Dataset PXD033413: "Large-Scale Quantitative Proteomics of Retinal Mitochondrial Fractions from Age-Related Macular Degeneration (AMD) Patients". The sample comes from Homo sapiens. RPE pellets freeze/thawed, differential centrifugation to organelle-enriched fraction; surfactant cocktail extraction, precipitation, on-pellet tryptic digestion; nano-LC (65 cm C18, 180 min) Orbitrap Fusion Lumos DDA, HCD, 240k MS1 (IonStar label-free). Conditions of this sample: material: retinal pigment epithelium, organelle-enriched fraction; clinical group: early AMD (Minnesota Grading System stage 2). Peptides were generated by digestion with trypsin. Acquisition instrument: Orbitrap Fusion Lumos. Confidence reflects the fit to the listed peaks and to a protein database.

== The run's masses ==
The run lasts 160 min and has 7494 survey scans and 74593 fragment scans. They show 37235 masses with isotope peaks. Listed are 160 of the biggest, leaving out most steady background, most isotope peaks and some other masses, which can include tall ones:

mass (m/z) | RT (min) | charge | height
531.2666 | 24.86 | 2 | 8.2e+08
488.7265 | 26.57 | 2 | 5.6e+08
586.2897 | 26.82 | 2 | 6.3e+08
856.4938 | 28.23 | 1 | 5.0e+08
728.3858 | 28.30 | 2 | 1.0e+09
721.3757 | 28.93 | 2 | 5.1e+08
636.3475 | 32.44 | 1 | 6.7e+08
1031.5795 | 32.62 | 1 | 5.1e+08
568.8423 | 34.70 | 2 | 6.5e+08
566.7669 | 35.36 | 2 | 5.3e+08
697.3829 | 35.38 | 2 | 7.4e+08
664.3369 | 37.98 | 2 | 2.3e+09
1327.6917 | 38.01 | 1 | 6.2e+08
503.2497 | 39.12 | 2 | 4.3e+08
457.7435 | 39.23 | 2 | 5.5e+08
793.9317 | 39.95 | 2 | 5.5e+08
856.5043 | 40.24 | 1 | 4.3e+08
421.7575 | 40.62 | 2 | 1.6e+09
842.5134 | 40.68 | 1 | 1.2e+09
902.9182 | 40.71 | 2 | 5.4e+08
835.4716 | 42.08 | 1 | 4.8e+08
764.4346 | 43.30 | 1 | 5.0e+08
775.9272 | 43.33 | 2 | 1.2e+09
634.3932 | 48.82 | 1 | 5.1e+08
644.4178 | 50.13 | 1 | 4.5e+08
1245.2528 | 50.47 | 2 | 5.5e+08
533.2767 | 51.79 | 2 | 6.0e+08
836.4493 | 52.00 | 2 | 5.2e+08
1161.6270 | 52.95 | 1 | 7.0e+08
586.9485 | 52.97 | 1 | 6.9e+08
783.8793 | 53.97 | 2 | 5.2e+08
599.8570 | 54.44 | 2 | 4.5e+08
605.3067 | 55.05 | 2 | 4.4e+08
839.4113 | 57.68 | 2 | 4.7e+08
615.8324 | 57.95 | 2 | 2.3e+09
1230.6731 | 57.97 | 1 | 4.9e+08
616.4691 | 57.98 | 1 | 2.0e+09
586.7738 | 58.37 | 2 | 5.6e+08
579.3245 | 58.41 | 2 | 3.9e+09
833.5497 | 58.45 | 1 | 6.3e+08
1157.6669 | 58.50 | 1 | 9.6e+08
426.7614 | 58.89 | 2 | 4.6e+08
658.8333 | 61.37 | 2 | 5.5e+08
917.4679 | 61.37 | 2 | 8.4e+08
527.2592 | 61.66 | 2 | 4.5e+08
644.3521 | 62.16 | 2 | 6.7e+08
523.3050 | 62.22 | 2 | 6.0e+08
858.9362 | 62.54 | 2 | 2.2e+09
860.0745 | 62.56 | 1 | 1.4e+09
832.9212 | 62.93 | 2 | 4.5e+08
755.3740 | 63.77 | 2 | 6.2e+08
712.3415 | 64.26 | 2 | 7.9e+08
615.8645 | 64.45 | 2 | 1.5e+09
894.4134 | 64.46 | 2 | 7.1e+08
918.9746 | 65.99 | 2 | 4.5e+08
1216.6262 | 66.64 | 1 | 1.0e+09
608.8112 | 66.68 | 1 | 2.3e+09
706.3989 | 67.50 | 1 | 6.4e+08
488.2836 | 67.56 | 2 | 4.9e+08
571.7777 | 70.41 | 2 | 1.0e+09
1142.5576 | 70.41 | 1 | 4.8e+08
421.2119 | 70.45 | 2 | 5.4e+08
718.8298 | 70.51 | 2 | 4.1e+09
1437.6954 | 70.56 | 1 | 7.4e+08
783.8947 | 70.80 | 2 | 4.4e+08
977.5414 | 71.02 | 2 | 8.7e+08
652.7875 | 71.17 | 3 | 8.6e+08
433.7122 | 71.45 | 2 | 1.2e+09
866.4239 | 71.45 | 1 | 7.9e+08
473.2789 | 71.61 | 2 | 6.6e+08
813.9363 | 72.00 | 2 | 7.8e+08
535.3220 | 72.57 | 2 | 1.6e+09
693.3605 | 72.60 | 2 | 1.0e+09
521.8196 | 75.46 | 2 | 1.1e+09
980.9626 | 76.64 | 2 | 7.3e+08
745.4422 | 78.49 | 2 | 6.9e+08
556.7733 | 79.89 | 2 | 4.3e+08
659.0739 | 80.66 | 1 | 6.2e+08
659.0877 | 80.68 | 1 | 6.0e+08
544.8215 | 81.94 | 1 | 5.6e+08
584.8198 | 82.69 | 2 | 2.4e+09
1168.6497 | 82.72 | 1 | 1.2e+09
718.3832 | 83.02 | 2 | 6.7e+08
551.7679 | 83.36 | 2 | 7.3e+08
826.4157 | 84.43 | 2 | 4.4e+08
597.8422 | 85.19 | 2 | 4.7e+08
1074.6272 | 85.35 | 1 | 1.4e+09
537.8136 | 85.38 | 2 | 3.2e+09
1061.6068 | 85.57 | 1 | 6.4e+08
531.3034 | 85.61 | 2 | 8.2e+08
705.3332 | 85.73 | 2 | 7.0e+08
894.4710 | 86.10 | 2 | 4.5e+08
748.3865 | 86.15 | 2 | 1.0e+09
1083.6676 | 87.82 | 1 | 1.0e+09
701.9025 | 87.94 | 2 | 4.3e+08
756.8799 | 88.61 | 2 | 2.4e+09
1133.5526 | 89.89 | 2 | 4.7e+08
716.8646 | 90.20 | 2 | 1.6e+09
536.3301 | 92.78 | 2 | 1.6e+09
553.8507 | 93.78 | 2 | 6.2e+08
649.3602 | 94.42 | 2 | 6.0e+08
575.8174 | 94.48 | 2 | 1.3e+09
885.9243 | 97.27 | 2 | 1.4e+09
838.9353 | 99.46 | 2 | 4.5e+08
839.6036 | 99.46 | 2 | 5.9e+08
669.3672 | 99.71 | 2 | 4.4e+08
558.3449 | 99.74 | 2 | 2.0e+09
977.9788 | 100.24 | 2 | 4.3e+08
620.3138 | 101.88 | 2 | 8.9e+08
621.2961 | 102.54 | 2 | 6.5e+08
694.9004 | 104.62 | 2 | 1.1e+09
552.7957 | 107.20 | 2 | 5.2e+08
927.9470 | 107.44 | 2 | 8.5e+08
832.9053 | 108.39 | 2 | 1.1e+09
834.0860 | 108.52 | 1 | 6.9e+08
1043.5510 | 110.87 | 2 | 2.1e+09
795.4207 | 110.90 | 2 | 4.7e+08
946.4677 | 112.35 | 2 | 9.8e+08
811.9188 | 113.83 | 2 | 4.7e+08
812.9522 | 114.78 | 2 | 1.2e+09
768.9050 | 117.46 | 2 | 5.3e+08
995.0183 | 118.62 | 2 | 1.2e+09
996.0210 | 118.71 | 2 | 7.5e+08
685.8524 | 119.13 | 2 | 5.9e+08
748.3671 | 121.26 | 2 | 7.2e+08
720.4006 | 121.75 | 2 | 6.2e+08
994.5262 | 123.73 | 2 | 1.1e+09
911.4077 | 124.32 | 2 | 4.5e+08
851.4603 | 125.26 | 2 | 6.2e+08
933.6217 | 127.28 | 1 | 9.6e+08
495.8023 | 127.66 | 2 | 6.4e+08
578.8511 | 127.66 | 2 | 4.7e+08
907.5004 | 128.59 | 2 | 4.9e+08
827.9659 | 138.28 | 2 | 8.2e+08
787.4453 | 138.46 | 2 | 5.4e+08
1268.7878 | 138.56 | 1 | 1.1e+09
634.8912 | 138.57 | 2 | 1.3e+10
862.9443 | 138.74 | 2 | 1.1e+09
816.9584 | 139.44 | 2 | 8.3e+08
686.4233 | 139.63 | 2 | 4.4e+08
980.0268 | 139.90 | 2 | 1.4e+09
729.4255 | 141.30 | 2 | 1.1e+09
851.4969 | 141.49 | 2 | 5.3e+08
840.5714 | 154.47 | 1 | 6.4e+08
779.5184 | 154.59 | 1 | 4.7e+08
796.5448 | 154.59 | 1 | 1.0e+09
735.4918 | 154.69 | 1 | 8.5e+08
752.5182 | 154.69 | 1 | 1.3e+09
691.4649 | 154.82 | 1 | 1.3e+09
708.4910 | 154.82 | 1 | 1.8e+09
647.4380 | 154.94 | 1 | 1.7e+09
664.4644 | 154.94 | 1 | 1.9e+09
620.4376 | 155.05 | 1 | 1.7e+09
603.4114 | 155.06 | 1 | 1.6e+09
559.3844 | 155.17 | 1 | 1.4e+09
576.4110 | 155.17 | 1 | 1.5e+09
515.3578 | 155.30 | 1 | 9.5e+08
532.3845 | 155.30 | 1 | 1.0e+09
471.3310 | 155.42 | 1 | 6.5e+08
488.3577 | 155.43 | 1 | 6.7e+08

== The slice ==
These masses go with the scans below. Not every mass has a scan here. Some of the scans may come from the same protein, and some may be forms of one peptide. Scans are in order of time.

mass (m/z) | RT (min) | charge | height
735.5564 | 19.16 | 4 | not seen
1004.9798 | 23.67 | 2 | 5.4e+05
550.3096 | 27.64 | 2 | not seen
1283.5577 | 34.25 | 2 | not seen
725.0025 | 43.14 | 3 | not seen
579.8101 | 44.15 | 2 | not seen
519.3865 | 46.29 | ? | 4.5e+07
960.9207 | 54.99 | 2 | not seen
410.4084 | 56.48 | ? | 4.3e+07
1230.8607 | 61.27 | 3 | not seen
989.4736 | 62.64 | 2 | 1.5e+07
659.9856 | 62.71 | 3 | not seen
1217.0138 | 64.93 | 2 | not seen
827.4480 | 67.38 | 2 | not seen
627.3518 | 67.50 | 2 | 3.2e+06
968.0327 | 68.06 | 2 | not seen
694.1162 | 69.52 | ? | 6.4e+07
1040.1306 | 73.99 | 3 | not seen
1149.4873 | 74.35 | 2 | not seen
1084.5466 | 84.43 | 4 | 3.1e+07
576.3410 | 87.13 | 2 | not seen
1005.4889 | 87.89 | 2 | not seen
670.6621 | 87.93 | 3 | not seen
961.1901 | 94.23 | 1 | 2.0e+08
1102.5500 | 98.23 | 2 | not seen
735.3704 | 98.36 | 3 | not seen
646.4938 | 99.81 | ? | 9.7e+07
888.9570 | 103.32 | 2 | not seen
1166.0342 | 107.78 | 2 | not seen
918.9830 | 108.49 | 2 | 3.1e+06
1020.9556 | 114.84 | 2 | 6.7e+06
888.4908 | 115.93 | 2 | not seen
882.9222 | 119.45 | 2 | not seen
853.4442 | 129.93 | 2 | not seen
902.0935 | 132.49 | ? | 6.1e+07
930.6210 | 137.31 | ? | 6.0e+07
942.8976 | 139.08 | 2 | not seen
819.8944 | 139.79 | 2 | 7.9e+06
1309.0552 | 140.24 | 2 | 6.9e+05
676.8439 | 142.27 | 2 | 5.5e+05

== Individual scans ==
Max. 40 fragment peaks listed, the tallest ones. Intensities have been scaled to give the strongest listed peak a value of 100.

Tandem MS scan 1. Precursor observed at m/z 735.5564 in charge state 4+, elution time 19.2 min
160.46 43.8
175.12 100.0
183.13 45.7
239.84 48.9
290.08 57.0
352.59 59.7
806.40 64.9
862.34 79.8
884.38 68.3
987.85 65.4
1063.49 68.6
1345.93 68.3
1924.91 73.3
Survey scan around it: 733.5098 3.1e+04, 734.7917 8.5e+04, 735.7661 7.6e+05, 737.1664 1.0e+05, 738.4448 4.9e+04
Rank 1: C[+57.0215]ESHQHGSEEREEGSHEQDELHHR - uncertain, 60%
What each peak is:
y1: 175.12
y6: 806.40
y8: 1063.49
b2: 290.08

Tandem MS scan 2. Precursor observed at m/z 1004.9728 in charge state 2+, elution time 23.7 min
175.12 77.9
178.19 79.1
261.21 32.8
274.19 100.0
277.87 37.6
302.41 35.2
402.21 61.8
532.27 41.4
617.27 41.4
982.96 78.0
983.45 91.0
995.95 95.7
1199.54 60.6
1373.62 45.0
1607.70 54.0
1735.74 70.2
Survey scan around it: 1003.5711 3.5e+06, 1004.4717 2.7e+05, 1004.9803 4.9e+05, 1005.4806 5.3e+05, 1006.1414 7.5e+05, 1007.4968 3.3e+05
Rank 1: TGSRPSSHGGGGPAAAEEEVR - probable, 90%
What each peak is:
y1: 175.12
y2: 274.19
y4: 532.27
y13: 1199.54
b4: 402.21
b19: 1735.74
precursor-H2O^2: 995.95

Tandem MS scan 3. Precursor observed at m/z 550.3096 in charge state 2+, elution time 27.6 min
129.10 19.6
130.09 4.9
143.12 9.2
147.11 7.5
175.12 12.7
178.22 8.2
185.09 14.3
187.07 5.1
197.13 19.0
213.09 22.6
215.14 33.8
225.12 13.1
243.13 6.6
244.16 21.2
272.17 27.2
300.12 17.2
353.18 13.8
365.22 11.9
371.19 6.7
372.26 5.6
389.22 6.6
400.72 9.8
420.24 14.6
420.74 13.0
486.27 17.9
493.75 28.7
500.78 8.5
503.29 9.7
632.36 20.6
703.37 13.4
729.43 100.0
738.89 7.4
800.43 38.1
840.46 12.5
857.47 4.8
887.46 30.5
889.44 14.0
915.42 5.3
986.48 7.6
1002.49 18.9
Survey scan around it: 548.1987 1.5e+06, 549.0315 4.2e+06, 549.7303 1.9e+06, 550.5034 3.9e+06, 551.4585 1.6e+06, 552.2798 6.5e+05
Rank 1: EIQPPYKPK - secure, 99%
What each peak is:
y1: 147.11
y2: 244.16
y3: 372.26
y6: 729.43
y6^2: 365.22
y7: 857.47
b2: 243.13
b3: 371.19
y1-H2O: 129.10
y1-NH3: 130.09
y7-NH3: 840.46
y7-NH3^2: 420.74
b2-H2O: 225.12
b3-H2O: 353.18
a2: 215.14
internal PYK: 389.22
internal PPYK: 486.27

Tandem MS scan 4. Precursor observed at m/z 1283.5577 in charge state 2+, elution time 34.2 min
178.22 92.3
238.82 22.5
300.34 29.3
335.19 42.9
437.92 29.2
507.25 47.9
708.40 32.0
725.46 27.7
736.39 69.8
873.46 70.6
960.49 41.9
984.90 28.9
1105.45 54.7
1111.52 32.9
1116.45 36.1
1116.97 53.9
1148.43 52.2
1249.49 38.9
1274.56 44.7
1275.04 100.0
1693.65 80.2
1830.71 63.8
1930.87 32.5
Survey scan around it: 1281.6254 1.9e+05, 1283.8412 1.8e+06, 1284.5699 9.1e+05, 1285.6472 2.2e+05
Rank 1: LKDELHHSGWNTC[+57.0215]SSC[+57.0215]FGDSTK - probable, 90%
What each peak is:
y3: 335.19
y10: 1148.43
y11: 1249.49
y15: 1693.65
y16: 1830.71
y19^2: 1105.45
b6: 736.39
b7: 873.46
b8: 960.49
b19^2: 1116.45
a6: 708.40
precursor-H2O^2: 1274.56
precursor-NH3^2: 1275.04

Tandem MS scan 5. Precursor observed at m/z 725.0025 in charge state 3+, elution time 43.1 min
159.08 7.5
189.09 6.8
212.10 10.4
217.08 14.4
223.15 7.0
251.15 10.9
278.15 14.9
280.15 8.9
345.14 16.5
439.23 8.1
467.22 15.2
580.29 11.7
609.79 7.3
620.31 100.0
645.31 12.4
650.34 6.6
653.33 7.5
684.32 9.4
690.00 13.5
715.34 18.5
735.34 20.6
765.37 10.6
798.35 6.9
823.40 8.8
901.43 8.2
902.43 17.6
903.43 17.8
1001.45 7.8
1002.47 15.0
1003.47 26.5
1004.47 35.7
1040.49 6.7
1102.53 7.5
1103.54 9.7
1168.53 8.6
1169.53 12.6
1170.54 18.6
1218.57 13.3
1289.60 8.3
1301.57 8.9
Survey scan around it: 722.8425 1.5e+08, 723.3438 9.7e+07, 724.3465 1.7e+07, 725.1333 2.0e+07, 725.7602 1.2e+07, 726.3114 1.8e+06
Rank 1: SELHIENLNM[+57.0215]EADPGQYR - outside chance, 35%; or SELHIENLNME[+57.0215]ADPGQYR - outside chance, 5%
What each peak is (best match):
y5: 620.31
y6: 735.34
b2: 217.08
b4: 467.22
b7: 823.40
b11^2: 684.32
a2: 189.09
a4: 439.23

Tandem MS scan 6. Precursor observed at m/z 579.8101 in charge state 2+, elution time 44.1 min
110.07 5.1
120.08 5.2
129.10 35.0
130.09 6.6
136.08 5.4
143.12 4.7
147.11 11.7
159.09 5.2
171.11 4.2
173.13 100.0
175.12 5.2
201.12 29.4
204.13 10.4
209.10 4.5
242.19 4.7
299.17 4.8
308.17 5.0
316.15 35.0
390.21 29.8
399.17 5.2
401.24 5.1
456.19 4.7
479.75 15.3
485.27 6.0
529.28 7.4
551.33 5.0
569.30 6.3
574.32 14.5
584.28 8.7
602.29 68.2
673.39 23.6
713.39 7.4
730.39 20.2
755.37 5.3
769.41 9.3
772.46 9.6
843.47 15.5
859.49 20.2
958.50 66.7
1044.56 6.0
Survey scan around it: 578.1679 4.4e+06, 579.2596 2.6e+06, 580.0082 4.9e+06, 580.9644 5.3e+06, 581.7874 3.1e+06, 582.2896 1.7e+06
Rank 1: TVDLKPDWGK - secure, 99%
What each peak is:
y1: 147.11
y2: 204.13
y3: 390.21
y5: 602.29
y6: 730.39
y7: 843.47
y8: 958.50
y8^2: 479.75
y9^2: 529.28
b2: 201.12
b3: 316.15
b7: 769.41
y1-H2O: 129.10
y1-NH3: 130.09
y5-H2O: 584.28
a2: 173.13
internal LK: 242.19
internal PDW: 399.17
internal PDWG: 456.19
imm(W): 159.09
Further peaks fit a co-eluting peptide: LGQSVVADQLK (2+, m/z 579.33): b2 171.11, b3 299.17, b5 485.27, y5 574.32, y6 673.39, y7 772.46, y8 859.49, y10 1044.56

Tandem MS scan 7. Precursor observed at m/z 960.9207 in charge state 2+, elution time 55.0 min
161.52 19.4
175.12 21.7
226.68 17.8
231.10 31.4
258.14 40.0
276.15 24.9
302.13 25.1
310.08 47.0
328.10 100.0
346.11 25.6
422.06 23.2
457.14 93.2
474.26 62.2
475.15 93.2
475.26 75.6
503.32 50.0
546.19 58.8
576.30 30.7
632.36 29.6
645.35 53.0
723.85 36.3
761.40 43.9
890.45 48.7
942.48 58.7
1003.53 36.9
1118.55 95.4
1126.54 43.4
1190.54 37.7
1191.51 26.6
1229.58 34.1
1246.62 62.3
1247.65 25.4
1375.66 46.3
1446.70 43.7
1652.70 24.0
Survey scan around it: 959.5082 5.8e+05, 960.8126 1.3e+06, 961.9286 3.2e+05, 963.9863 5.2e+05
Rank 1: C[+39.9949]TTEAEQDIEEEKVEK - favoured, 70%
What each peak is:
y2: 276.15
y4: 503.32
y5: 632.36
y6: 761.40
y7: 890.45
y8: 1003.53
y9: 1118.55
y10: 1246.62
y11: 1375.66
y12: 1446.70
y12^2: 723.85
b3: 346.11
b4: 475.15
b5: 546.19
y2-H2O: 258.14
y10-NH3: 1229.58
b3-H2O: 328.10
b4-H2O: 457.14
internal TE: 231.10
internal TEA: 302.13

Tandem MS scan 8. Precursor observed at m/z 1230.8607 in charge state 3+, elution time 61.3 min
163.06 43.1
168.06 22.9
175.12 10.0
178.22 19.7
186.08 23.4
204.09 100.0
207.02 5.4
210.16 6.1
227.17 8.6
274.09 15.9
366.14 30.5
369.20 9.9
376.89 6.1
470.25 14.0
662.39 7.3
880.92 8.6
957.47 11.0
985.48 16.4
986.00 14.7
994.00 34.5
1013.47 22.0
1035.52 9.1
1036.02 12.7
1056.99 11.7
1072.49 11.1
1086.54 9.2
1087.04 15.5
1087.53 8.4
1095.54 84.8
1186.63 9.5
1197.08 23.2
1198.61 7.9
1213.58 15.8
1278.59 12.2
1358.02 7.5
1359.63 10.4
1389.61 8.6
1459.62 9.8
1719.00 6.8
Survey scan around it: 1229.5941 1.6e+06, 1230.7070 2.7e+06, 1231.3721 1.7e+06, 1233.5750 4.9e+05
Rank 1: ILLTC[+57.0215]SLN[+1702.5813]DSATEVTGHR isolated at M+1 - probable, 90%
What each peak is:
y1: 175.12
y3: 369.20
y4: 470.25
y9: 957.47
y10: 1072.49
y16^2: 880.92
b2: 227.17
HexNAc-2H2O: 168.06
HexNAc-H2O: 186.08
HexNAc: 204.09
HexHexNAc: 366.14
Y0^2: 994.00
Y1^2: 1095.54
Y2^2: 1197.08

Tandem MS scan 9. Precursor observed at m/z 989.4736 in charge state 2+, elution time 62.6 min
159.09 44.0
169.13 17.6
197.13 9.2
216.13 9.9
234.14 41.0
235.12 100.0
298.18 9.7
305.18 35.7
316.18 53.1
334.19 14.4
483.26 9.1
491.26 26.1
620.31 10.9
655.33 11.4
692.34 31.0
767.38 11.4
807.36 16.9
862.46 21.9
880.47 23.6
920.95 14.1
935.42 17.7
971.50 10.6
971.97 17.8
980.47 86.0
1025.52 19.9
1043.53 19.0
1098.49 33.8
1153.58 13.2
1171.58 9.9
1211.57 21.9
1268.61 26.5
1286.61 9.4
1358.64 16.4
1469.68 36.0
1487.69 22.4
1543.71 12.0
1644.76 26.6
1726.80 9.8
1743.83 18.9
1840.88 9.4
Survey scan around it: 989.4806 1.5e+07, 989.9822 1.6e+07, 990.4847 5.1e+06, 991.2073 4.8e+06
Rank 1: HPVTGQFLYQDSNWASK - secure, 99%
What each peak is:
y2: 234.14
y3: 305.18
y4: 491.26
y6: 692.34
y7: 807.36
y8: 935.42
y9: 1098.49
y10: 1211.57
y11: 1358.64
y13: 1543.71
y14: 1644.76
y15: 1743.83
y16: 1840.88
y16^2: 920.95
b2: 235.12
b3: 334.19
b6: 620.31
b7: 767.38
b8: 880.47
b9: 1043.53
b10: 1171.58
b11: 1286.61
b13: 1487.69
y2-H2O: 216.13
b3-H2O: 316.18
b8-H2O: 862.46
b9-H2O: 1025.52
b10-H2O: 1153.58
b11-H2O: 1268.61
b13-H2O: 1469.68
b15-H2O: 1726.80
precursor-H2O^2: 980.47
internal PV-CO: 169.13
internal PV: 197.13
internal PVT: 298.18
internal PVTGQ: 483.26
imm(W): 159.09

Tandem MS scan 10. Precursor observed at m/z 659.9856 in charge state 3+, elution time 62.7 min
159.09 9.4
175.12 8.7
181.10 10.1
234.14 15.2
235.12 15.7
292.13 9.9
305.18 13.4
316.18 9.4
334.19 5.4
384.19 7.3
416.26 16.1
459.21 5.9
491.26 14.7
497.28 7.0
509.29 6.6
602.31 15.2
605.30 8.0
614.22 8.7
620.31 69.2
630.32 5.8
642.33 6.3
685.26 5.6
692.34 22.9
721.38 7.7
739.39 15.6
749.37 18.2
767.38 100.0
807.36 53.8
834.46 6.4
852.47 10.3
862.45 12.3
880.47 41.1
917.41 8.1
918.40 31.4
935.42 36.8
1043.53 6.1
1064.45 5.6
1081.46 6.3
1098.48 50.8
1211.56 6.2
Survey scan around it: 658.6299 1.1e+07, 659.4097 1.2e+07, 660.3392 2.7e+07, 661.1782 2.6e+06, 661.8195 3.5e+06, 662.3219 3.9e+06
The same neutral mass as scan 9, at another charge and at about the same time. Recurring here: scan 9's y2, y3, y4, y6, y7, y8, y9 and y10.
Rank 1: HPVTGQFLYQDSNWASK - secure, 99%
What each peak is:
y2: 234.14
y3: 305.18
y4: 491.26
y5: 605.30
y6: 692.34
y7: 807.36
y8: 935.42
y9: 1098.48
y10: 1211.56
b2: 235.12
b3: 334.19
b6: 620.31
b7: 767.38
b7^2: 384.19
b8: 880.47
b9: 1043.53
y8-H2O: 917.41
y8-NH3: 918.40
y8-H2O^2: 459.21
y9-NH3: 1081.46
b3-H2O: 316.18
b6-H2O: 602.31
b7-H2O: 749.37
b8-H2O: 862.45
a7: 739.39
a8: 852.47
internal YQ: 292.13
internal PVTGQF: 630.32
imm(W): 159.09

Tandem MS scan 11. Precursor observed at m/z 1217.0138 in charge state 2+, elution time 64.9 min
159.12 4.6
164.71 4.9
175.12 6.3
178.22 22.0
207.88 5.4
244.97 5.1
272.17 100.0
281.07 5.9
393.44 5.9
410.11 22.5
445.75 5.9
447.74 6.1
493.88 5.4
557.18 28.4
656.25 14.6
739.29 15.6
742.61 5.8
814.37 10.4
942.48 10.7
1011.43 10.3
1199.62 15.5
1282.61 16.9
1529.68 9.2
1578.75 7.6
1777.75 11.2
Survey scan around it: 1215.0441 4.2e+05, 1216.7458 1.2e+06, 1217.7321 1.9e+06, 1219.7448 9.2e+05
Rank 1: C[+39.9949]HEFVTFSC[+57.0215]PGADKGPASDDPR - uncertain, 40%
What each peak is:
y1: 175.12
y2: 272.17
y8: 814.37
y9: 942.48
y13: 1282.61
y15: 1529.68
y17: 1777.75
b2: 281.07
b3: 410.11
b4: 557.18
b5: 656.25
b6-H2O: 739.29

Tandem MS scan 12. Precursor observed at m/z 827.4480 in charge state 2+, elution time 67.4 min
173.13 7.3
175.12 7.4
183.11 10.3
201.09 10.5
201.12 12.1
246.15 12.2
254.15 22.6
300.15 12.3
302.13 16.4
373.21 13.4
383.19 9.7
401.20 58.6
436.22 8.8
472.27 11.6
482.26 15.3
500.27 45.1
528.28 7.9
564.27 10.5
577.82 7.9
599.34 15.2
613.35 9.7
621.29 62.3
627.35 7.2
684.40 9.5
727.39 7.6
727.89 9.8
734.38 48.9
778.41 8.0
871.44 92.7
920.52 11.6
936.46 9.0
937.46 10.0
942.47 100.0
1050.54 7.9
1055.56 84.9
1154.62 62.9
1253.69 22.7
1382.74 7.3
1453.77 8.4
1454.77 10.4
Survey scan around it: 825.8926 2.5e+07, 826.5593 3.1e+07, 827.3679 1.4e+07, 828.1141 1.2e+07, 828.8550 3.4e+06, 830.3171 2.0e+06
Rank 1: VTAEVVLAHLGGGSTSR - secure, 99%
What each peak is:
y1: 175.12
y6: 564.27
y7: 621.29
y8: 734.38
y9: 871.44
y9^2: 436.22
y10: 942.47
y11: 1055.56
y11^2: 528.28
y12: 1154.62
y12^2: 577.82
y13: 1253.69
y13^2: 627.35
y14: 1382.74
y15: 1453.77
y15^2: 727.39
b2: 201.12
b4: 401.20
b5: 500.27
b6: 599.34
b9: 920.52
b2-H2O: 183.11
b3-H2O: 254.15
b4-H2O: 383.19
b5-H2O: 482.26
a2: 173.13
a4: 373.21
a5: 472.27
internal AE: 201.09
internal AEV: 300.15
internal TAE: 302.13
y15^2 isotope: 727.89
y15 isotope: 1454.77

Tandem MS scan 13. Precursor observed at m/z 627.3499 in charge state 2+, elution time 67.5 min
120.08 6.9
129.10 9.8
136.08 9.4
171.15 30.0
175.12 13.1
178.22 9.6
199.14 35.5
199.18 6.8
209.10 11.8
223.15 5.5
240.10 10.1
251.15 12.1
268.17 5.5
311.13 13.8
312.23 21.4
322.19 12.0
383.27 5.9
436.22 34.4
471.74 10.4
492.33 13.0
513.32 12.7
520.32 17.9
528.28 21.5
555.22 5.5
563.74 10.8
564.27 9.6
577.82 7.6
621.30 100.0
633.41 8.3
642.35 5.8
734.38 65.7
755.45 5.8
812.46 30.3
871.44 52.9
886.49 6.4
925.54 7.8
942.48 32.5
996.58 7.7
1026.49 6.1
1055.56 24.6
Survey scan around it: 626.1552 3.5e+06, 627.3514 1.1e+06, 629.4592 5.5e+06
Relative to scan 12, this peptide measures about 400.20 Da lighter. Recurring here: that scan's y7, y8, y9, y9^2, y10, y11, y11^2 and y12^2. Shifted by that mass: that scan's b6 to 199.14 (b2 here), b9 to 520.32 (b5 here).
Rank 1: VVLAHLGGGSTSR - secure, 99%
What each peak is:
y1: 175.12
y6: 564.27
y7: 621.30
y8: 734.38
y9: 871.44
y9^2: 436.22
y10: 942.48
y10^2: 471.74
y11: 1055.56
y11^2: 528.28
y12^2: 577.82
b2: 199.14
b3: 312.23
b4: 383.27
b5: 520.32
b6: 633.41
a2: 171.15
a5: 492.33
internal AH: 209.10
internal HL-CO: 223.15
internal HL: 251.15
internal LAH: 322.19

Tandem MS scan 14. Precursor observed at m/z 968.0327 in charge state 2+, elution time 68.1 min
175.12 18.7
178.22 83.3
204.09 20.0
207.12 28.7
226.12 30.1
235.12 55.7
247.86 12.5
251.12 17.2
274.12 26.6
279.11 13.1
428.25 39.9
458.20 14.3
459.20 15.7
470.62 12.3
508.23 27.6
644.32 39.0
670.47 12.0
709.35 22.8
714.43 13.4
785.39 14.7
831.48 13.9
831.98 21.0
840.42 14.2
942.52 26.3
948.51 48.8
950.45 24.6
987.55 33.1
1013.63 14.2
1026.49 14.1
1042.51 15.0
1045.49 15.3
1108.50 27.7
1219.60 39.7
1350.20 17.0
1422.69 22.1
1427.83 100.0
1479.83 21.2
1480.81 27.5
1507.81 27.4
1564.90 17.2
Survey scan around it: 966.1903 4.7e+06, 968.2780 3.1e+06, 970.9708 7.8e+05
Rank 1: LC[+57.0215]PHPLLRPPPSAAPQAI - probable, 85%
What each peak is:
y4: 428.25
y10: 948.51
y14: 1427.83
y15: 1564.90
y16^2: 831.48
b2: 274.12
b4: 508.23
b8: 987.55
b14: 1507.81
internal PHPLLR: 714.43
y16^2 isotope: 831.98

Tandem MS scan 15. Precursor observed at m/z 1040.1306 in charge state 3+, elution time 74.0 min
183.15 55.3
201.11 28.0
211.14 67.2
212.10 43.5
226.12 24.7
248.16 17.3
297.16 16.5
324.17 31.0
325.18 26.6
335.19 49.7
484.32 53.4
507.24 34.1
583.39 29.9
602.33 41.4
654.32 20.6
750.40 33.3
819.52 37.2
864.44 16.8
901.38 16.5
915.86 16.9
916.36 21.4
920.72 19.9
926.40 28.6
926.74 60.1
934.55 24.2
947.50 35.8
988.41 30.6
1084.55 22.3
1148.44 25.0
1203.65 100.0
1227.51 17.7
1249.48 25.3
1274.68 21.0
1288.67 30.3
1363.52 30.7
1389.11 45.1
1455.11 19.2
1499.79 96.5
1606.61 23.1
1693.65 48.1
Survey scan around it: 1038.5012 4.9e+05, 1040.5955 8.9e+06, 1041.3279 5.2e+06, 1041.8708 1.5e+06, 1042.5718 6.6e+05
Compared with scan 4, the neutral mass is about 552.27 Da heavier. The peaks in common include that scan's y3, y10, y11 and y15. Moved by the same mass: scan 4's b6 to 1288.67 (b11 here).
Rank 1: LPMPNLKDELHHSGWNTC[+57.0215]SSC[+57.0215]FGDSTK - secure, 99%
What each peak is:
y2: 248.16
y3: 335.19
y5: 507.24
y6: 654.32
y8: 901.38
y9: 988.41
y10: 1148.44
y11: 1249.48
y12: 1363.52
y14: 1606.61
y15: 1693.65
y16^2: 915.86
y24^2: 1389.11
y24^3: 926.40
b2: 211.14
b11: 1288.67
b3-H2O: 324.17
a2: 183.15
internal PN: 212.10
y16^2 isotope: 916.36
y24^3 isotope: 926.74

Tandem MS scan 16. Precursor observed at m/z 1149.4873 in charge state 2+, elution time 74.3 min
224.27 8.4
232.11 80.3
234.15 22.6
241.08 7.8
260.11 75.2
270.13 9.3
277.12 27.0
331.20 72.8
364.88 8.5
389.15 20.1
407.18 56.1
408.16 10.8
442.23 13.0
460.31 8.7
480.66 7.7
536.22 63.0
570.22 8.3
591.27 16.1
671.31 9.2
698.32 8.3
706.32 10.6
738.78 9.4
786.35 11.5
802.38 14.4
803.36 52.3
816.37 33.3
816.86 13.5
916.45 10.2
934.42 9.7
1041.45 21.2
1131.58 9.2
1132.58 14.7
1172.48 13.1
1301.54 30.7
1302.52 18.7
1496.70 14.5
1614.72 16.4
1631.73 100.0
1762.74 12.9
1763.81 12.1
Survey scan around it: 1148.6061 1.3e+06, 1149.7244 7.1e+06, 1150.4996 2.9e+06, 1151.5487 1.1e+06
Rank 1: C[+57.0215]VFEMPNENDKLN[+0.9840]DMEPSK - probable, 90%
What each peak is:
y2: 234.15
y3: 331.20
y5: 591.27
y6: 706.32
y8: 934.42
y14: 1631.73
y14^2: 816.37
y15: 1762.74
b2: 260.11
b3: 407.18
b4: 536.22
y4-H2O: 442.23
y14-NH3: 1614.72
a2: 232.11
internal FE: 277.12
internal PNEND: 570.22

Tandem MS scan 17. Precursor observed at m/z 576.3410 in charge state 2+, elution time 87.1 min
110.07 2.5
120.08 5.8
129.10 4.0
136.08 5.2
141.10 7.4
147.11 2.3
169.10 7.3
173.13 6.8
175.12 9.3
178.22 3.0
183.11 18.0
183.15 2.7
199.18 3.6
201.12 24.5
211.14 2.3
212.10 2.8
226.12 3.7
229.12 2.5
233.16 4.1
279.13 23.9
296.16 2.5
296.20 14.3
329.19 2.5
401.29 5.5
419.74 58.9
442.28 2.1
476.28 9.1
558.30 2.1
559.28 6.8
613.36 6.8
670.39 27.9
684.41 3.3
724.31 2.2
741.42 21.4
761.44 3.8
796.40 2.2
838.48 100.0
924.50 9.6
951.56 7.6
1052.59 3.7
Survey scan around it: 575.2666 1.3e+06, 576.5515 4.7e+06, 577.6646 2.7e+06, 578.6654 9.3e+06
Rank 1: VTLPAGPDILR - secure, 99%
What each peak is:
y1: 175.12
y3: 401.29
y5: 613.36
y6: 670.39
y7: 741.42
y8: 838.48
y8^2: 419.74
y9: 951.56
y9^2: 476.28
b2: 201.12
b2-H2O: 183.11
b3-H2O: 296.20
a2: 173.13
internal PA-CO: 141.10
internal PA: 169.10
internal LP-CO: 183.15
internal LP: 211.14
internal PAG: 226.12
internal DI: 229.12

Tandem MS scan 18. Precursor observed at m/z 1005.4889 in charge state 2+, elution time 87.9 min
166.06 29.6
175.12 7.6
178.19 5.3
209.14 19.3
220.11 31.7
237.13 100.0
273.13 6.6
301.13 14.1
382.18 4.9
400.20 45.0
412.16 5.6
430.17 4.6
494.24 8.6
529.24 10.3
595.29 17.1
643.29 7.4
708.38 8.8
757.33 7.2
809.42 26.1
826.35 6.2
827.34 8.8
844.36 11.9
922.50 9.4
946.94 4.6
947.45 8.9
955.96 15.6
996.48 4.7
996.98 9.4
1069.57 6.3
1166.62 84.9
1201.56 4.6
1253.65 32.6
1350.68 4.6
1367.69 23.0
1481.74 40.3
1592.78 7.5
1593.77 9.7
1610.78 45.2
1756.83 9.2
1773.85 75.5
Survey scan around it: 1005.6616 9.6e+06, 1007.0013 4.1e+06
Rank 1: VHYENNSPFLTITSMTR - secure, 99%
What each peak is:
y1: 175.12
y4: 494.24
y5: 595.29
y6: 708.38
y7: 809.42
y8: 922.50
y9: 1069.57
y10: 1166.62
y11: 1253.65
y12: 1367.69
y13: 1481.74
y14: 1610.78
y15: 1773.85
y16^2: 955.96
b2: 237.13
b3: 400.20
b4: 529.24
b5: 643.29
b6: 757.33
b7: 844.36
b10: 1201.56
y12-NH3: 1350.68
y14-H2O: 1592.78
y15-NH3: 1756.83
y16-H2O^2: 946.94
y16-NH3^2: 947.45
b3-H2O: 382.18
b7-H2O: 826.35
a2: 209.14
precursor-H2O^2: 996.48
precursor-NH3^2: 996.98
internal HY-CO: 273.13
internal HY: 301.13
internal HYE-H2O: 412.16
internal HYE: 430.17
y14-H2O isotope: 1593.77

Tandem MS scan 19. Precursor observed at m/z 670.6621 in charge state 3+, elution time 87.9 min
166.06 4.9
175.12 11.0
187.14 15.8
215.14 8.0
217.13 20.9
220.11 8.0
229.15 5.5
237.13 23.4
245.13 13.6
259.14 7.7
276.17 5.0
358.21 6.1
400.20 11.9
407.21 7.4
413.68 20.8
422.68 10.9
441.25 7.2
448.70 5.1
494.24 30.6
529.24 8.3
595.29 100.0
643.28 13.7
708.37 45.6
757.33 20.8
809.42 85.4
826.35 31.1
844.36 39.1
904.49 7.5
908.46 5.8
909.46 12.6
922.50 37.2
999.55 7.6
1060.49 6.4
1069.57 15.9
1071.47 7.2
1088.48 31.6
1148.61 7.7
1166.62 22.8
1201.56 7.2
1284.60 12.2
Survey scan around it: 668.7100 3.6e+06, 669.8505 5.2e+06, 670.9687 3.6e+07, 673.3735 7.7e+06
The same neutral mass as scan 18, at another charge and at about the same time. Shared peaks include that scan's y1, y4, y5, y6, y7, y8, y9 and y10.
Rank 1: VHYENNSPFLTITSMTR - secure, 99%
What each peak is:
y1: 175.12
y2: 276.17
y3: 407.21
y4: 494.24
y5: 595.29
y6: 708.37
y7: 809.42
y8: 922.50
y9: 1069.57
y10: 1166.62
b2: 237.13
b3: 400.20
b4: 529.24
b5: 643.28
b6: 757.33
b7: 844.36
b7^2: 422.68
b9: 1088.48
b10: 1201.56
y2-NH3: 259.14
y8-H2O: 904.49
y10-H2O: 1148.61
b7-H2O: 826.35
b7-H2O^2: 413.68
b11-H2O: 1284.60
a9: 1060.49
internal LT-CO: 187.14
internal LT: 215.14
internal PF-CO: 217.13
internal PF: 245.13
internal PFL: 358.21

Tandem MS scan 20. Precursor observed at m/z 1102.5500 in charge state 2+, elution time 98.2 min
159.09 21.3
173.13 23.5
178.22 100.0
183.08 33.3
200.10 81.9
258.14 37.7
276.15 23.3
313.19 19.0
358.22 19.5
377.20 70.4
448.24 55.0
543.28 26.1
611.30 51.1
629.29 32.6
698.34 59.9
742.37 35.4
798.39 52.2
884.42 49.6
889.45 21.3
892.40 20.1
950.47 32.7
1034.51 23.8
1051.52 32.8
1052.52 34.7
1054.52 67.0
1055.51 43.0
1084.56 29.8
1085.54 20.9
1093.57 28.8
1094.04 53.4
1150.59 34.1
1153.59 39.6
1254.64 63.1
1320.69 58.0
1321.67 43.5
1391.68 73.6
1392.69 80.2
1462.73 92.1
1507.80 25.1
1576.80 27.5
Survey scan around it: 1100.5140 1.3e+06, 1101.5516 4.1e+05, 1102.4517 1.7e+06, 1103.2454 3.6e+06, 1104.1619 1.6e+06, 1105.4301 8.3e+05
Rank 1: AQIDSNIAHTVGLWSYATEK - secure, 99%
What each peak is:
y2: 276.15
y3: 377.20
y4: 448.24
y5: 611.30
y6: 698.34
y7: 884.42
y9: 1054.52
y10: 1153.59
y11: 1254.64
y12: 1391.68
y13: 1462.73
b2: 200.10
b3: 313.19
b6: 629.29
b7: 742.37
b9: 950.47
b10: 1051.52
b11: 1150.59
b13: 1320.69
y2-H2O: 258.14
b2-NH3: 183.08
b10-NH3: 1034.51
b15-NH3: 1576.80
precursor-NH3^2: 1094.04
imm(W): 159.09
b10 isotope: 1052.52
y12 isotope: 1392.69

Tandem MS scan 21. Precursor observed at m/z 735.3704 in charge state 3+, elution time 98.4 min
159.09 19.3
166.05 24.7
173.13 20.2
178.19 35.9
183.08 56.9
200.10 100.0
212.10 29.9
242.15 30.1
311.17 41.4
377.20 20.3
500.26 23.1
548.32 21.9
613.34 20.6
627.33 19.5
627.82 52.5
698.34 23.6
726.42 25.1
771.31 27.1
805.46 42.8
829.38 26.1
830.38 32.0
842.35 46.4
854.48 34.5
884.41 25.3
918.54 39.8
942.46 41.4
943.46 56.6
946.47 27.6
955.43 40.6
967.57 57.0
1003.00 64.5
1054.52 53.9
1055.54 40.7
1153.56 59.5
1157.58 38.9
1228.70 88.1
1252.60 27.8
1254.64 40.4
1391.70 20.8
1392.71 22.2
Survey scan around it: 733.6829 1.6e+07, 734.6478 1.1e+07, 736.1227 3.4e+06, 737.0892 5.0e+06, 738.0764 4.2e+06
Same neutral mass as scan 20, in a different charge state and at about the same time. Recurring here: scan 20's b2, y3, y6, y7, y9, y11 and y12.
Rank 1: AQIDSNIAHTVGLWSYATEK - probable, 90%
What each peak is:
y3: 377.20
y6: 698.34
y7: 884.41
y9: 1054.52
y11: 1254.64
y11^2: 627.82
y12: 1391.70
y17^2: 946.47
y18^2: 1003.00
b2: 200.10
b2-NH3: 183.08
imm(W): 159.09

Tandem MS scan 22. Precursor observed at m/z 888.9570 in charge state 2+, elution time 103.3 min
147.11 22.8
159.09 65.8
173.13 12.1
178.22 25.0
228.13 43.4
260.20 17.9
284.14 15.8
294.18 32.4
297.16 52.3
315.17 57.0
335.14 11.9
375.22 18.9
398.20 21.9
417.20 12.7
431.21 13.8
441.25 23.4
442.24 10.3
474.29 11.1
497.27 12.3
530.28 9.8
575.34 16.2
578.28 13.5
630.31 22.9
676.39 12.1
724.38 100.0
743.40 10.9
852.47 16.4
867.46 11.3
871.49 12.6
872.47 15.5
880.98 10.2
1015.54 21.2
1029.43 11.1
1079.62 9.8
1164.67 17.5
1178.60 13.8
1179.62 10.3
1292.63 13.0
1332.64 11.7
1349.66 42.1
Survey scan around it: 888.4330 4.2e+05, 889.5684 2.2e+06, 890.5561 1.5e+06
Rank 1: LNSIGNYYKPWFFK - secure, 99%
What each peak is:
y1: 147.11
y2: 294.18
y3: 441.25
y5: 724.38
y6: 852.47
y7: 1015.54
y8: 1178.60
y10: 1349.66
b2: 228.13
b3: 315.17
y10-NH3: 1332.64
b3-H2O: 297.16
internal PW: 284.14
internal GNY: 335.14
internal PWF: 431.21
internal PWFF: 578.28
imm(W): 159.09

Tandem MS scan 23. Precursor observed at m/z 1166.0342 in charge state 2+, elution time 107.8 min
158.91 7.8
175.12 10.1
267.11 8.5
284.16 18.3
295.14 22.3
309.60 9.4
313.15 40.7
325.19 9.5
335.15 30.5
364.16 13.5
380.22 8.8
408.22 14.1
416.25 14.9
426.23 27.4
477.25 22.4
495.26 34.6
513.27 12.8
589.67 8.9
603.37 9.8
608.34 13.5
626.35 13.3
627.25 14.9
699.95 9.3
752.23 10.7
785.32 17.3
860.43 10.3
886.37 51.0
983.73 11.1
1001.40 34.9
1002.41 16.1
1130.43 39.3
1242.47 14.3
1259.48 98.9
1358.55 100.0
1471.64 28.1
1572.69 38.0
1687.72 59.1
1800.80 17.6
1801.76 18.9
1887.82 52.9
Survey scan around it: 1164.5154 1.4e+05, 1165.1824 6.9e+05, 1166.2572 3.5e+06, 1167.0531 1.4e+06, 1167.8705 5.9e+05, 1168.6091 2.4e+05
Rank 1: AASTISIDTLVEEDTGTYEC[+57.0215]R - secure, 99%
What each peak is:
y1: 175.12
y2: 335.15
y4: 627.25
y6: 785.32
y7: 886.37
y8: 1001.40
y9: 1130.43
y10: 1259.48
y11: 1358.55
y12: 1471.64
y13: 1572.69
y14: 1687.72
y15: 1800.80
y16: 1887.82
b9: 860.43
y10-NH3: 1242.47
b4-H2O: 313.15
b5-H2O: 426.23
b6-H2O: 513.27
b7-H2O: 626.35

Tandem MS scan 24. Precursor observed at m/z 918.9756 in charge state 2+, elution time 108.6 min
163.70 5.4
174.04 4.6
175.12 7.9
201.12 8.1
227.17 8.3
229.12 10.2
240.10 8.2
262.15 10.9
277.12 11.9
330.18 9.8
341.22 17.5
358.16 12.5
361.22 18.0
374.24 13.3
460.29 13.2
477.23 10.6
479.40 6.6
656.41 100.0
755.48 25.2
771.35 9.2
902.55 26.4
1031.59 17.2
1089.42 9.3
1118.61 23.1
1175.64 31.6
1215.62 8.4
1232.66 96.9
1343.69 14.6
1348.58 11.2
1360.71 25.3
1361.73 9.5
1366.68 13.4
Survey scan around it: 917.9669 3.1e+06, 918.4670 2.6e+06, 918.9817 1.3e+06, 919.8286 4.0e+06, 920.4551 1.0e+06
Rank 1: LSFEQGGSEFVPVVVSR - secure, 99%
What each peak is:
y1: 175.12
y2: 262.15
y3: 361.22
y4: 460.29
y6: 656.41
y7: 755.48
y8: 902.55
y9: 1031.59
y10: 1118.61
y11: 1175.64
y12: 1232.66
y13: 1360.71
b2: 201.12
b4: 477.23
y12-NH3: 1215.62
y13-NH3: 1343.69
b3-H2O: 330.18
internal FE: 277.12

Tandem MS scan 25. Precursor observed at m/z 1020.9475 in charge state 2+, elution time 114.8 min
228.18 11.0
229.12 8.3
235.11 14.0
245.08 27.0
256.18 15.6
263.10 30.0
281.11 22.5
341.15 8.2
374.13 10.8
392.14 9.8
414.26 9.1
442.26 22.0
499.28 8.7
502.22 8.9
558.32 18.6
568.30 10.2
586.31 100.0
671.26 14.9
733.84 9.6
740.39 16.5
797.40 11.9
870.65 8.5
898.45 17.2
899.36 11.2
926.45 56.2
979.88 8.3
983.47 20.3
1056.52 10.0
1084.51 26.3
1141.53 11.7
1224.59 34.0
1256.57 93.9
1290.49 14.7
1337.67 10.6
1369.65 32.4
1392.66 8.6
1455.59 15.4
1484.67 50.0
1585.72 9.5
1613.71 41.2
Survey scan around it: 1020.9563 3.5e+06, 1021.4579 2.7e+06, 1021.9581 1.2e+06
Rank 1: RVWGSPGGEGTGDLDEFDF - secure, 99%
What each peak is:
y2: 281.11
y14: 1455.59
b2: 256.18
b3: 442.26
b4: 499.28
b5: 586.31
b7: 740.39
b8: 797.40
b9: 926.45
b10: 983.47
b11: 1084.51
b12: 1141.53
b13: 1256.57
b14: 1369.65
b15: 1484.67
b16: 1613.71
y2-H2O: 263.10
b5-H2O: 568.30
b15-H2O^2: 733.84
a2: 228.18
a3: 414.26
a5: 558.32
a9: 898.45
a11: 1056.52
a16: 1585.72
internal DL: 229.12
internal DE: 245.08
internal PGGE: 341.15
internal DEF-H2O: 374.13
internal DEF: 392.14

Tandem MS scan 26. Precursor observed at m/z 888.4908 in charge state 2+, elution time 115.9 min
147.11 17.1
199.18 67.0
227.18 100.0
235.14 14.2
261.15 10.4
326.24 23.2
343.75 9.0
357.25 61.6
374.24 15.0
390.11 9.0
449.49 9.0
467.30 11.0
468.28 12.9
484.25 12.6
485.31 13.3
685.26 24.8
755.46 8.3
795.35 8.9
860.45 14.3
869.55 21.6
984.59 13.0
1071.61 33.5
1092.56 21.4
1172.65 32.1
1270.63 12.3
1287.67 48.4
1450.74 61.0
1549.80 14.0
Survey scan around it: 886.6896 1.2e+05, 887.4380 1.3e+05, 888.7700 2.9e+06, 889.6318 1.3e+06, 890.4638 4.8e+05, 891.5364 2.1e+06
Rank 1: LLVYDTSDGTLLQPLK - secure, 99%
What each peak is:
y1: 147.11
y3: 357.25
y4: 485.31
y8: 869.55
y9: 984.59
y10: 1071.61
y11: 1172.65
y12: 1287.67
y13: 1450.74
y14: 1549.80
b2: 227.18
b3: 326.24
y4-NH3: 468.28
y12-NH3: 1270.63
a2: 199.18

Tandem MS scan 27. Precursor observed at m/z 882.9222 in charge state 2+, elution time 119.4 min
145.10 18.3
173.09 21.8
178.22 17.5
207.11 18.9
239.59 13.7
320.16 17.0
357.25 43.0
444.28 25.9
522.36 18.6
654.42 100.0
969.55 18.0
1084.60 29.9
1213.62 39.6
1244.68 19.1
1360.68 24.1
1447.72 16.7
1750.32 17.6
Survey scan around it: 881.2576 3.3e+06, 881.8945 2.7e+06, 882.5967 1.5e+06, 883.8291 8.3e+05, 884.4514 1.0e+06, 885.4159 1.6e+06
Rank 1: WMFSEIRAVFS[+79.9663]RR - outside chance, 35%; or WMFS[+79.9663]EIRAVFSRR - outside chance, 20%
What each peak is (best match):
y8: 1084.60
y9: 1213.62
y11: 1447.72

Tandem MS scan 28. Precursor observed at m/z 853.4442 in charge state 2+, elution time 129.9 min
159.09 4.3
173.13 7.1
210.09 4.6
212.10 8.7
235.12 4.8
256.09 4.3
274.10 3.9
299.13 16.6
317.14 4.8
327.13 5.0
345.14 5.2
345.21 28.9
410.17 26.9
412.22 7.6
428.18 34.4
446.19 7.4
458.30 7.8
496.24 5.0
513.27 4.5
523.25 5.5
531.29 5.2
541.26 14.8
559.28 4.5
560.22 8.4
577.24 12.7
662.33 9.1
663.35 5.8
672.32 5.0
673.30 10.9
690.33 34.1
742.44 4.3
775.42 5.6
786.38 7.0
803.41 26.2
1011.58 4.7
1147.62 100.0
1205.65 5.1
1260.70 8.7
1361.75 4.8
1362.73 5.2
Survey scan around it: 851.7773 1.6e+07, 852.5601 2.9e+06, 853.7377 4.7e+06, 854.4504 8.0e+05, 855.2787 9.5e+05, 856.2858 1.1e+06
Rank 1: ESGATIPSFMNIIPTK - probable, 90%
What each peak is:
y3: 345.21
y4: 458.30
y10: 1147.62
y11: 1260.70
y12: 1361.75
b3: 274.10
b4: 345.14
b5: 446.19
b6: 559.28
b3-H2O: 256.09
b4-H2O: 327.13
b5-H2O: 428.18
b6-H2O: 541.26
a4: 317.14
internal PSFMN: 577.24
internal PSFMNI: 690.33

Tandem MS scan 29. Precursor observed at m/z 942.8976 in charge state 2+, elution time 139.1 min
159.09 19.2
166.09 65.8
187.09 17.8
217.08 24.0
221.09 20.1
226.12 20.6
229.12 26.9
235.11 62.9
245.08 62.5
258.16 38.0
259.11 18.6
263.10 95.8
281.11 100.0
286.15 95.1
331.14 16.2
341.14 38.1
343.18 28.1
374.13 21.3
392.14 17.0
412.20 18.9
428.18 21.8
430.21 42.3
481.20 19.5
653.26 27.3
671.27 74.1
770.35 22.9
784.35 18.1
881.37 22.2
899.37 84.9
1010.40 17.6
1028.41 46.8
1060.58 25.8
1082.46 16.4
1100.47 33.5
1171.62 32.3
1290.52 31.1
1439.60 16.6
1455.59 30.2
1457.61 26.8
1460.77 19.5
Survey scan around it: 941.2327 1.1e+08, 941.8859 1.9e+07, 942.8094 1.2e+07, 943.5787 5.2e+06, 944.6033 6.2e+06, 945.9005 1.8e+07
Against scan 25, this peptide measures about 156.10 Da lighter. The peaks in common include that scan's y2 and y14. Moved by the same mass: scan 25's b3 to 286.15 (b2 here), b4 to 343.18 (b3 here), b5 to 430.21 (b4 here), b9 to 770.35 (b8 here), b13 to 1100.47 (b12 here).
Rank 1: VWGSPGGEGTGDLDEFDF - probable, 90%
What each peak is:
y1: 166.09
y2: 281.11
y3: 428.18
y14: 1455.59
b2: 286.15
b3: 343.18
b4: 430.21
b8: 770.35
b12: 1100.47
b15: 1457.61
y2-H2O: 263.10
b4-H2O: 412.20
b12-H2O: 1082.46
b15-H2O: 1439.60
a2: 258.16
internal DE-CO: 217.08
internal DL: 229.12
internal DE: 245.08
internal WGS: 331.14
internal PGGE: 341.14
internal DEF-H2O: 374.13
internal DEF: 392.14
imm(W): 159.09

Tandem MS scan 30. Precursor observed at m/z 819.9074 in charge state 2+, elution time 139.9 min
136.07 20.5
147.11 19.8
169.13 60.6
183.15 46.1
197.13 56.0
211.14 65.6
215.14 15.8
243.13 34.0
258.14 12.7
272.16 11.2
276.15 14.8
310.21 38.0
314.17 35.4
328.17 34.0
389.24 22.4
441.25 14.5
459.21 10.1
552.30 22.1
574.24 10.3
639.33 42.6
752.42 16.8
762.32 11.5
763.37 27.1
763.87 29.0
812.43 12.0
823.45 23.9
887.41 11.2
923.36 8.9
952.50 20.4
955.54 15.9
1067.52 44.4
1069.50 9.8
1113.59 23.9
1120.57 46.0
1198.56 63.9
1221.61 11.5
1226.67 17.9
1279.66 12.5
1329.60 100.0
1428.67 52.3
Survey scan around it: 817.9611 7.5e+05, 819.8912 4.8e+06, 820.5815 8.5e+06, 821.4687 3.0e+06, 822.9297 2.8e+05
Rank 1: LPVMMDEALSYLEK - secure, 99%
What each peak is:
y1: 147.11
y2: 276.15
y3: 389.24
y4: 552.30
y5: 639.33
y6: 752.42
y7: 823.45
y8: 952.50
y9: 1067.52
y10: 1198.56
y11: 1329.60
y12: 1428.67
y13^2: 763.37
b2: 211.14
b3: 310.21
b4: 441.25
y2-H2O: 258.14
b10-H2O: 1069.50
a2: 183.15
internal PV-CO: 169.13
internal PV: 197.13
internal LE-CO: 215.14
internal LE: 243.13
internal ALS: 272.16
internal EAL: 314.17
internal PVM: 328.17
internal PVMM: 459.21
internal PVMMD: 574.24
imm(Y): 136.07
y13^2 isotope: 763.87

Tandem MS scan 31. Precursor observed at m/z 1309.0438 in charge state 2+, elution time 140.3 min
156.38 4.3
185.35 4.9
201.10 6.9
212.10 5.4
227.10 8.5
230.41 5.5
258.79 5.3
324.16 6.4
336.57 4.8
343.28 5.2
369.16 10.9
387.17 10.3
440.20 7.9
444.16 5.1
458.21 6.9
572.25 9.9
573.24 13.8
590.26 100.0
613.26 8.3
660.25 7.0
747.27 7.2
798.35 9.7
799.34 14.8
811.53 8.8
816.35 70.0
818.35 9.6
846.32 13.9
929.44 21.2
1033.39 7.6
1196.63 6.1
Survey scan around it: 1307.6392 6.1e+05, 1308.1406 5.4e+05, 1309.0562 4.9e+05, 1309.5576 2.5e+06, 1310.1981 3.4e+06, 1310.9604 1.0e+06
Rank 1: VDSDDQWGEYSC[+57.0215]VFLPEPMGTAN - uncertain, 60%
What each peak is:
y6: 590.26
y8: 816.35
y9: 929.44
b6: 660.25
b7: 846.32
y6-H2O: 572.25
y6-NH3: 573.24
y8-H2O: 798.35
y8-NH3: 799.34
internal PE: 227.10
internal PEP: 324.16
internal PMGT: 387.17
internal PMGTA: 458.21
internal PEPMGT: 613.26

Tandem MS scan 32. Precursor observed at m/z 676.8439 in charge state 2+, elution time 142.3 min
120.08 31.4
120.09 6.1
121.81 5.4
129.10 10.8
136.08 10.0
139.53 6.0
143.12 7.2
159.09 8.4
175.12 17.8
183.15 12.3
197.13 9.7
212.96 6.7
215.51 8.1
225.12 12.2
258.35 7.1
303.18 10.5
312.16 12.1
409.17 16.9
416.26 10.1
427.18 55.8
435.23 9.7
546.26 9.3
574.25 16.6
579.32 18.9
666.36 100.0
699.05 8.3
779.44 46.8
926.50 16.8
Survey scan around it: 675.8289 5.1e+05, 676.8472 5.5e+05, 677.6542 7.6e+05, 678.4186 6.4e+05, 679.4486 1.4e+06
Rank 1: no confident match

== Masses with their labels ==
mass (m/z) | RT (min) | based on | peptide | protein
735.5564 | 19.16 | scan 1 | C[+57.0215]ESHQHGSEEREEGSHEQDELHHR (uncertain) | TYW1, if the peptide is right
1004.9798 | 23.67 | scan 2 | TGSRPSSHGGGGPAAAEEEVR | DGAT1
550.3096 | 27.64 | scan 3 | EIQPPYKPK | PRKCB
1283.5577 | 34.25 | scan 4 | LKDELHHSGWNTC[+57.0215]SSC[+57.0215]FGDSTK | SELENBP1
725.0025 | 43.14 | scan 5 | SELHIENLNM[+57.0215]EADPGQYR (only a guess) | BSG, if the peptide is right
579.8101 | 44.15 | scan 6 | TVDLKPDWGK | STIP1
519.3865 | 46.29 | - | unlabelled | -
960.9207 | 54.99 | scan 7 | C[+39.9949]TTEAEQDIEEEKVEK (uncertain) | RELL1, if the peptide is right
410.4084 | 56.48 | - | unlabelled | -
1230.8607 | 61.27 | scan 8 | ILLTC[+57.0215]SLN[+1702.5813]DSATEVTGHR isolated at M+1 | BSG
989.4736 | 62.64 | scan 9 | HPVTGQFLYQDSNWASK | TFRC
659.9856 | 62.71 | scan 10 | HPVTGQFLYQDSNWASK | TFRC
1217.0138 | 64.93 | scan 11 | C[+39.9949]HEFVTFSC[+57.0215]PGADKGPASDDPR (only a guess) | PRKCB, if the peptide is right
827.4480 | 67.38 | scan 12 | VTAEVVLAHLGGGSTSR | RPN1
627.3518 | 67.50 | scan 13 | VVLAHLGGGSTSR | RPN1
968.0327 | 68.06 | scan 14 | LC[+57.0215]PHPLLRPPPSAAPQAI | OS9
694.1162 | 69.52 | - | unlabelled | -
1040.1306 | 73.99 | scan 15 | LPMPNLKDELHHSGWNTC[+57.0215]SSC[+57.0215]FGDSTK | SELENBP1
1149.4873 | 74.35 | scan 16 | C[+57.0215]VFEMPNENDKLN[+0.9840]DMEPSK | VAPA
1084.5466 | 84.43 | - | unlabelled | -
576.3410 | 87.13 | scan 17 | VTLPAGPDILR | MAL2
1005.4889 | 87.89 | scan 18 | VHYENNSPFLTITSMTR | RPN1
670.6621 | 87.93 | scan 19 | VHYENNSPFLTITSMTR | RPN1
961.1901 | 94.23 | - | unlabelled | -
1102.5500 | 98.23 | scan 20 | AQIDSNIAHTVGLWSYATEK | TRAPPC10
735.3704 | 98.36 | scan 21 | AQIDSNIAHTVGLWSYATEK | TRAPPC10
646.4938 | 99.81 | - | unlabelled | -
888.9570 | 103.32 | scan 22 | LNSIGNYYKPWFFK | DHCR24
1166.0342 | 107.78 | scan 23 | AASTISIDTLVEEDTGTYEC[+57.0215]R | BSG
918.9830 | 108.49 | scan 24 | LSFEQGGSEFVPVVVSR | IFT122
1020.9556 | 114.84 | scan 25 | RVWGSPGGEGTGDLDEFDF | OS9
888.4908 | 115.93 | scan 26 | LLVYDTSDGTLLQPLK | IFT122
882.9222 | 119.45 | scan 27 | WMFSEIRAVFS[+79.9663]RR (only a guess) | NBEA, if the peptide is right
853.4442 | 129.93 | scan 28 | ESGATIPSFMNIIPTK | ATP6V0A2
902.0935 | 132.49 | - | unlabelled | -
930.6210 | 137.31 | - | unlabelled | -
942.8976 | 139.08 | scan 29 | VWGSPGGEGTGDLDEFDF | OS9
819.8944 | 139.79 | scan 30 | LPVMMDEALSYLEK | ALG5
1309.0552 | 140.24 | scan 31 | VDSDDQWGEYSC[+57.0215]VFLPEPMGTAN (uncertain) | BSG, if the peptide is right
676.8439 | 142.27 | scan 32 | unlabelled | -

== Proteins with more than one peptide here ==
- Scans 4 and 15: 2 peptides of Methanethiol oxidase (SELENBP1, Q13228). These scans cover residues 63-89 of its 472 residues.
- Scans 8 and 23: 2 peptides of Basigin (BSG, P35613). These scans cover residues 89-109 and 153-170 of its 385 residues. Scans 5 and 31 may belong here too.
- Scans 12, 13, 18 and 19: 3 peptides of Dolichyl-diphosphooligosaccharide--protein glycosyltransferase subunit 1 (RPN1, P04843). These scans cover residues 49-65 and 216-232 of its 607 residues.
- Scans 14, 25 and 29: 3 peptides of Protein OS-9 (OS9, Q13438). These scans cover residues 227-244 and 649-667 of its 667 residues.
- Scans 24 and 26: 2 peptides of Intraflagellar transport protein 122 homolog (IFT122, Q9HBG6). These scans cover residues 35-50 and 1154-1170 of its 1241 residues.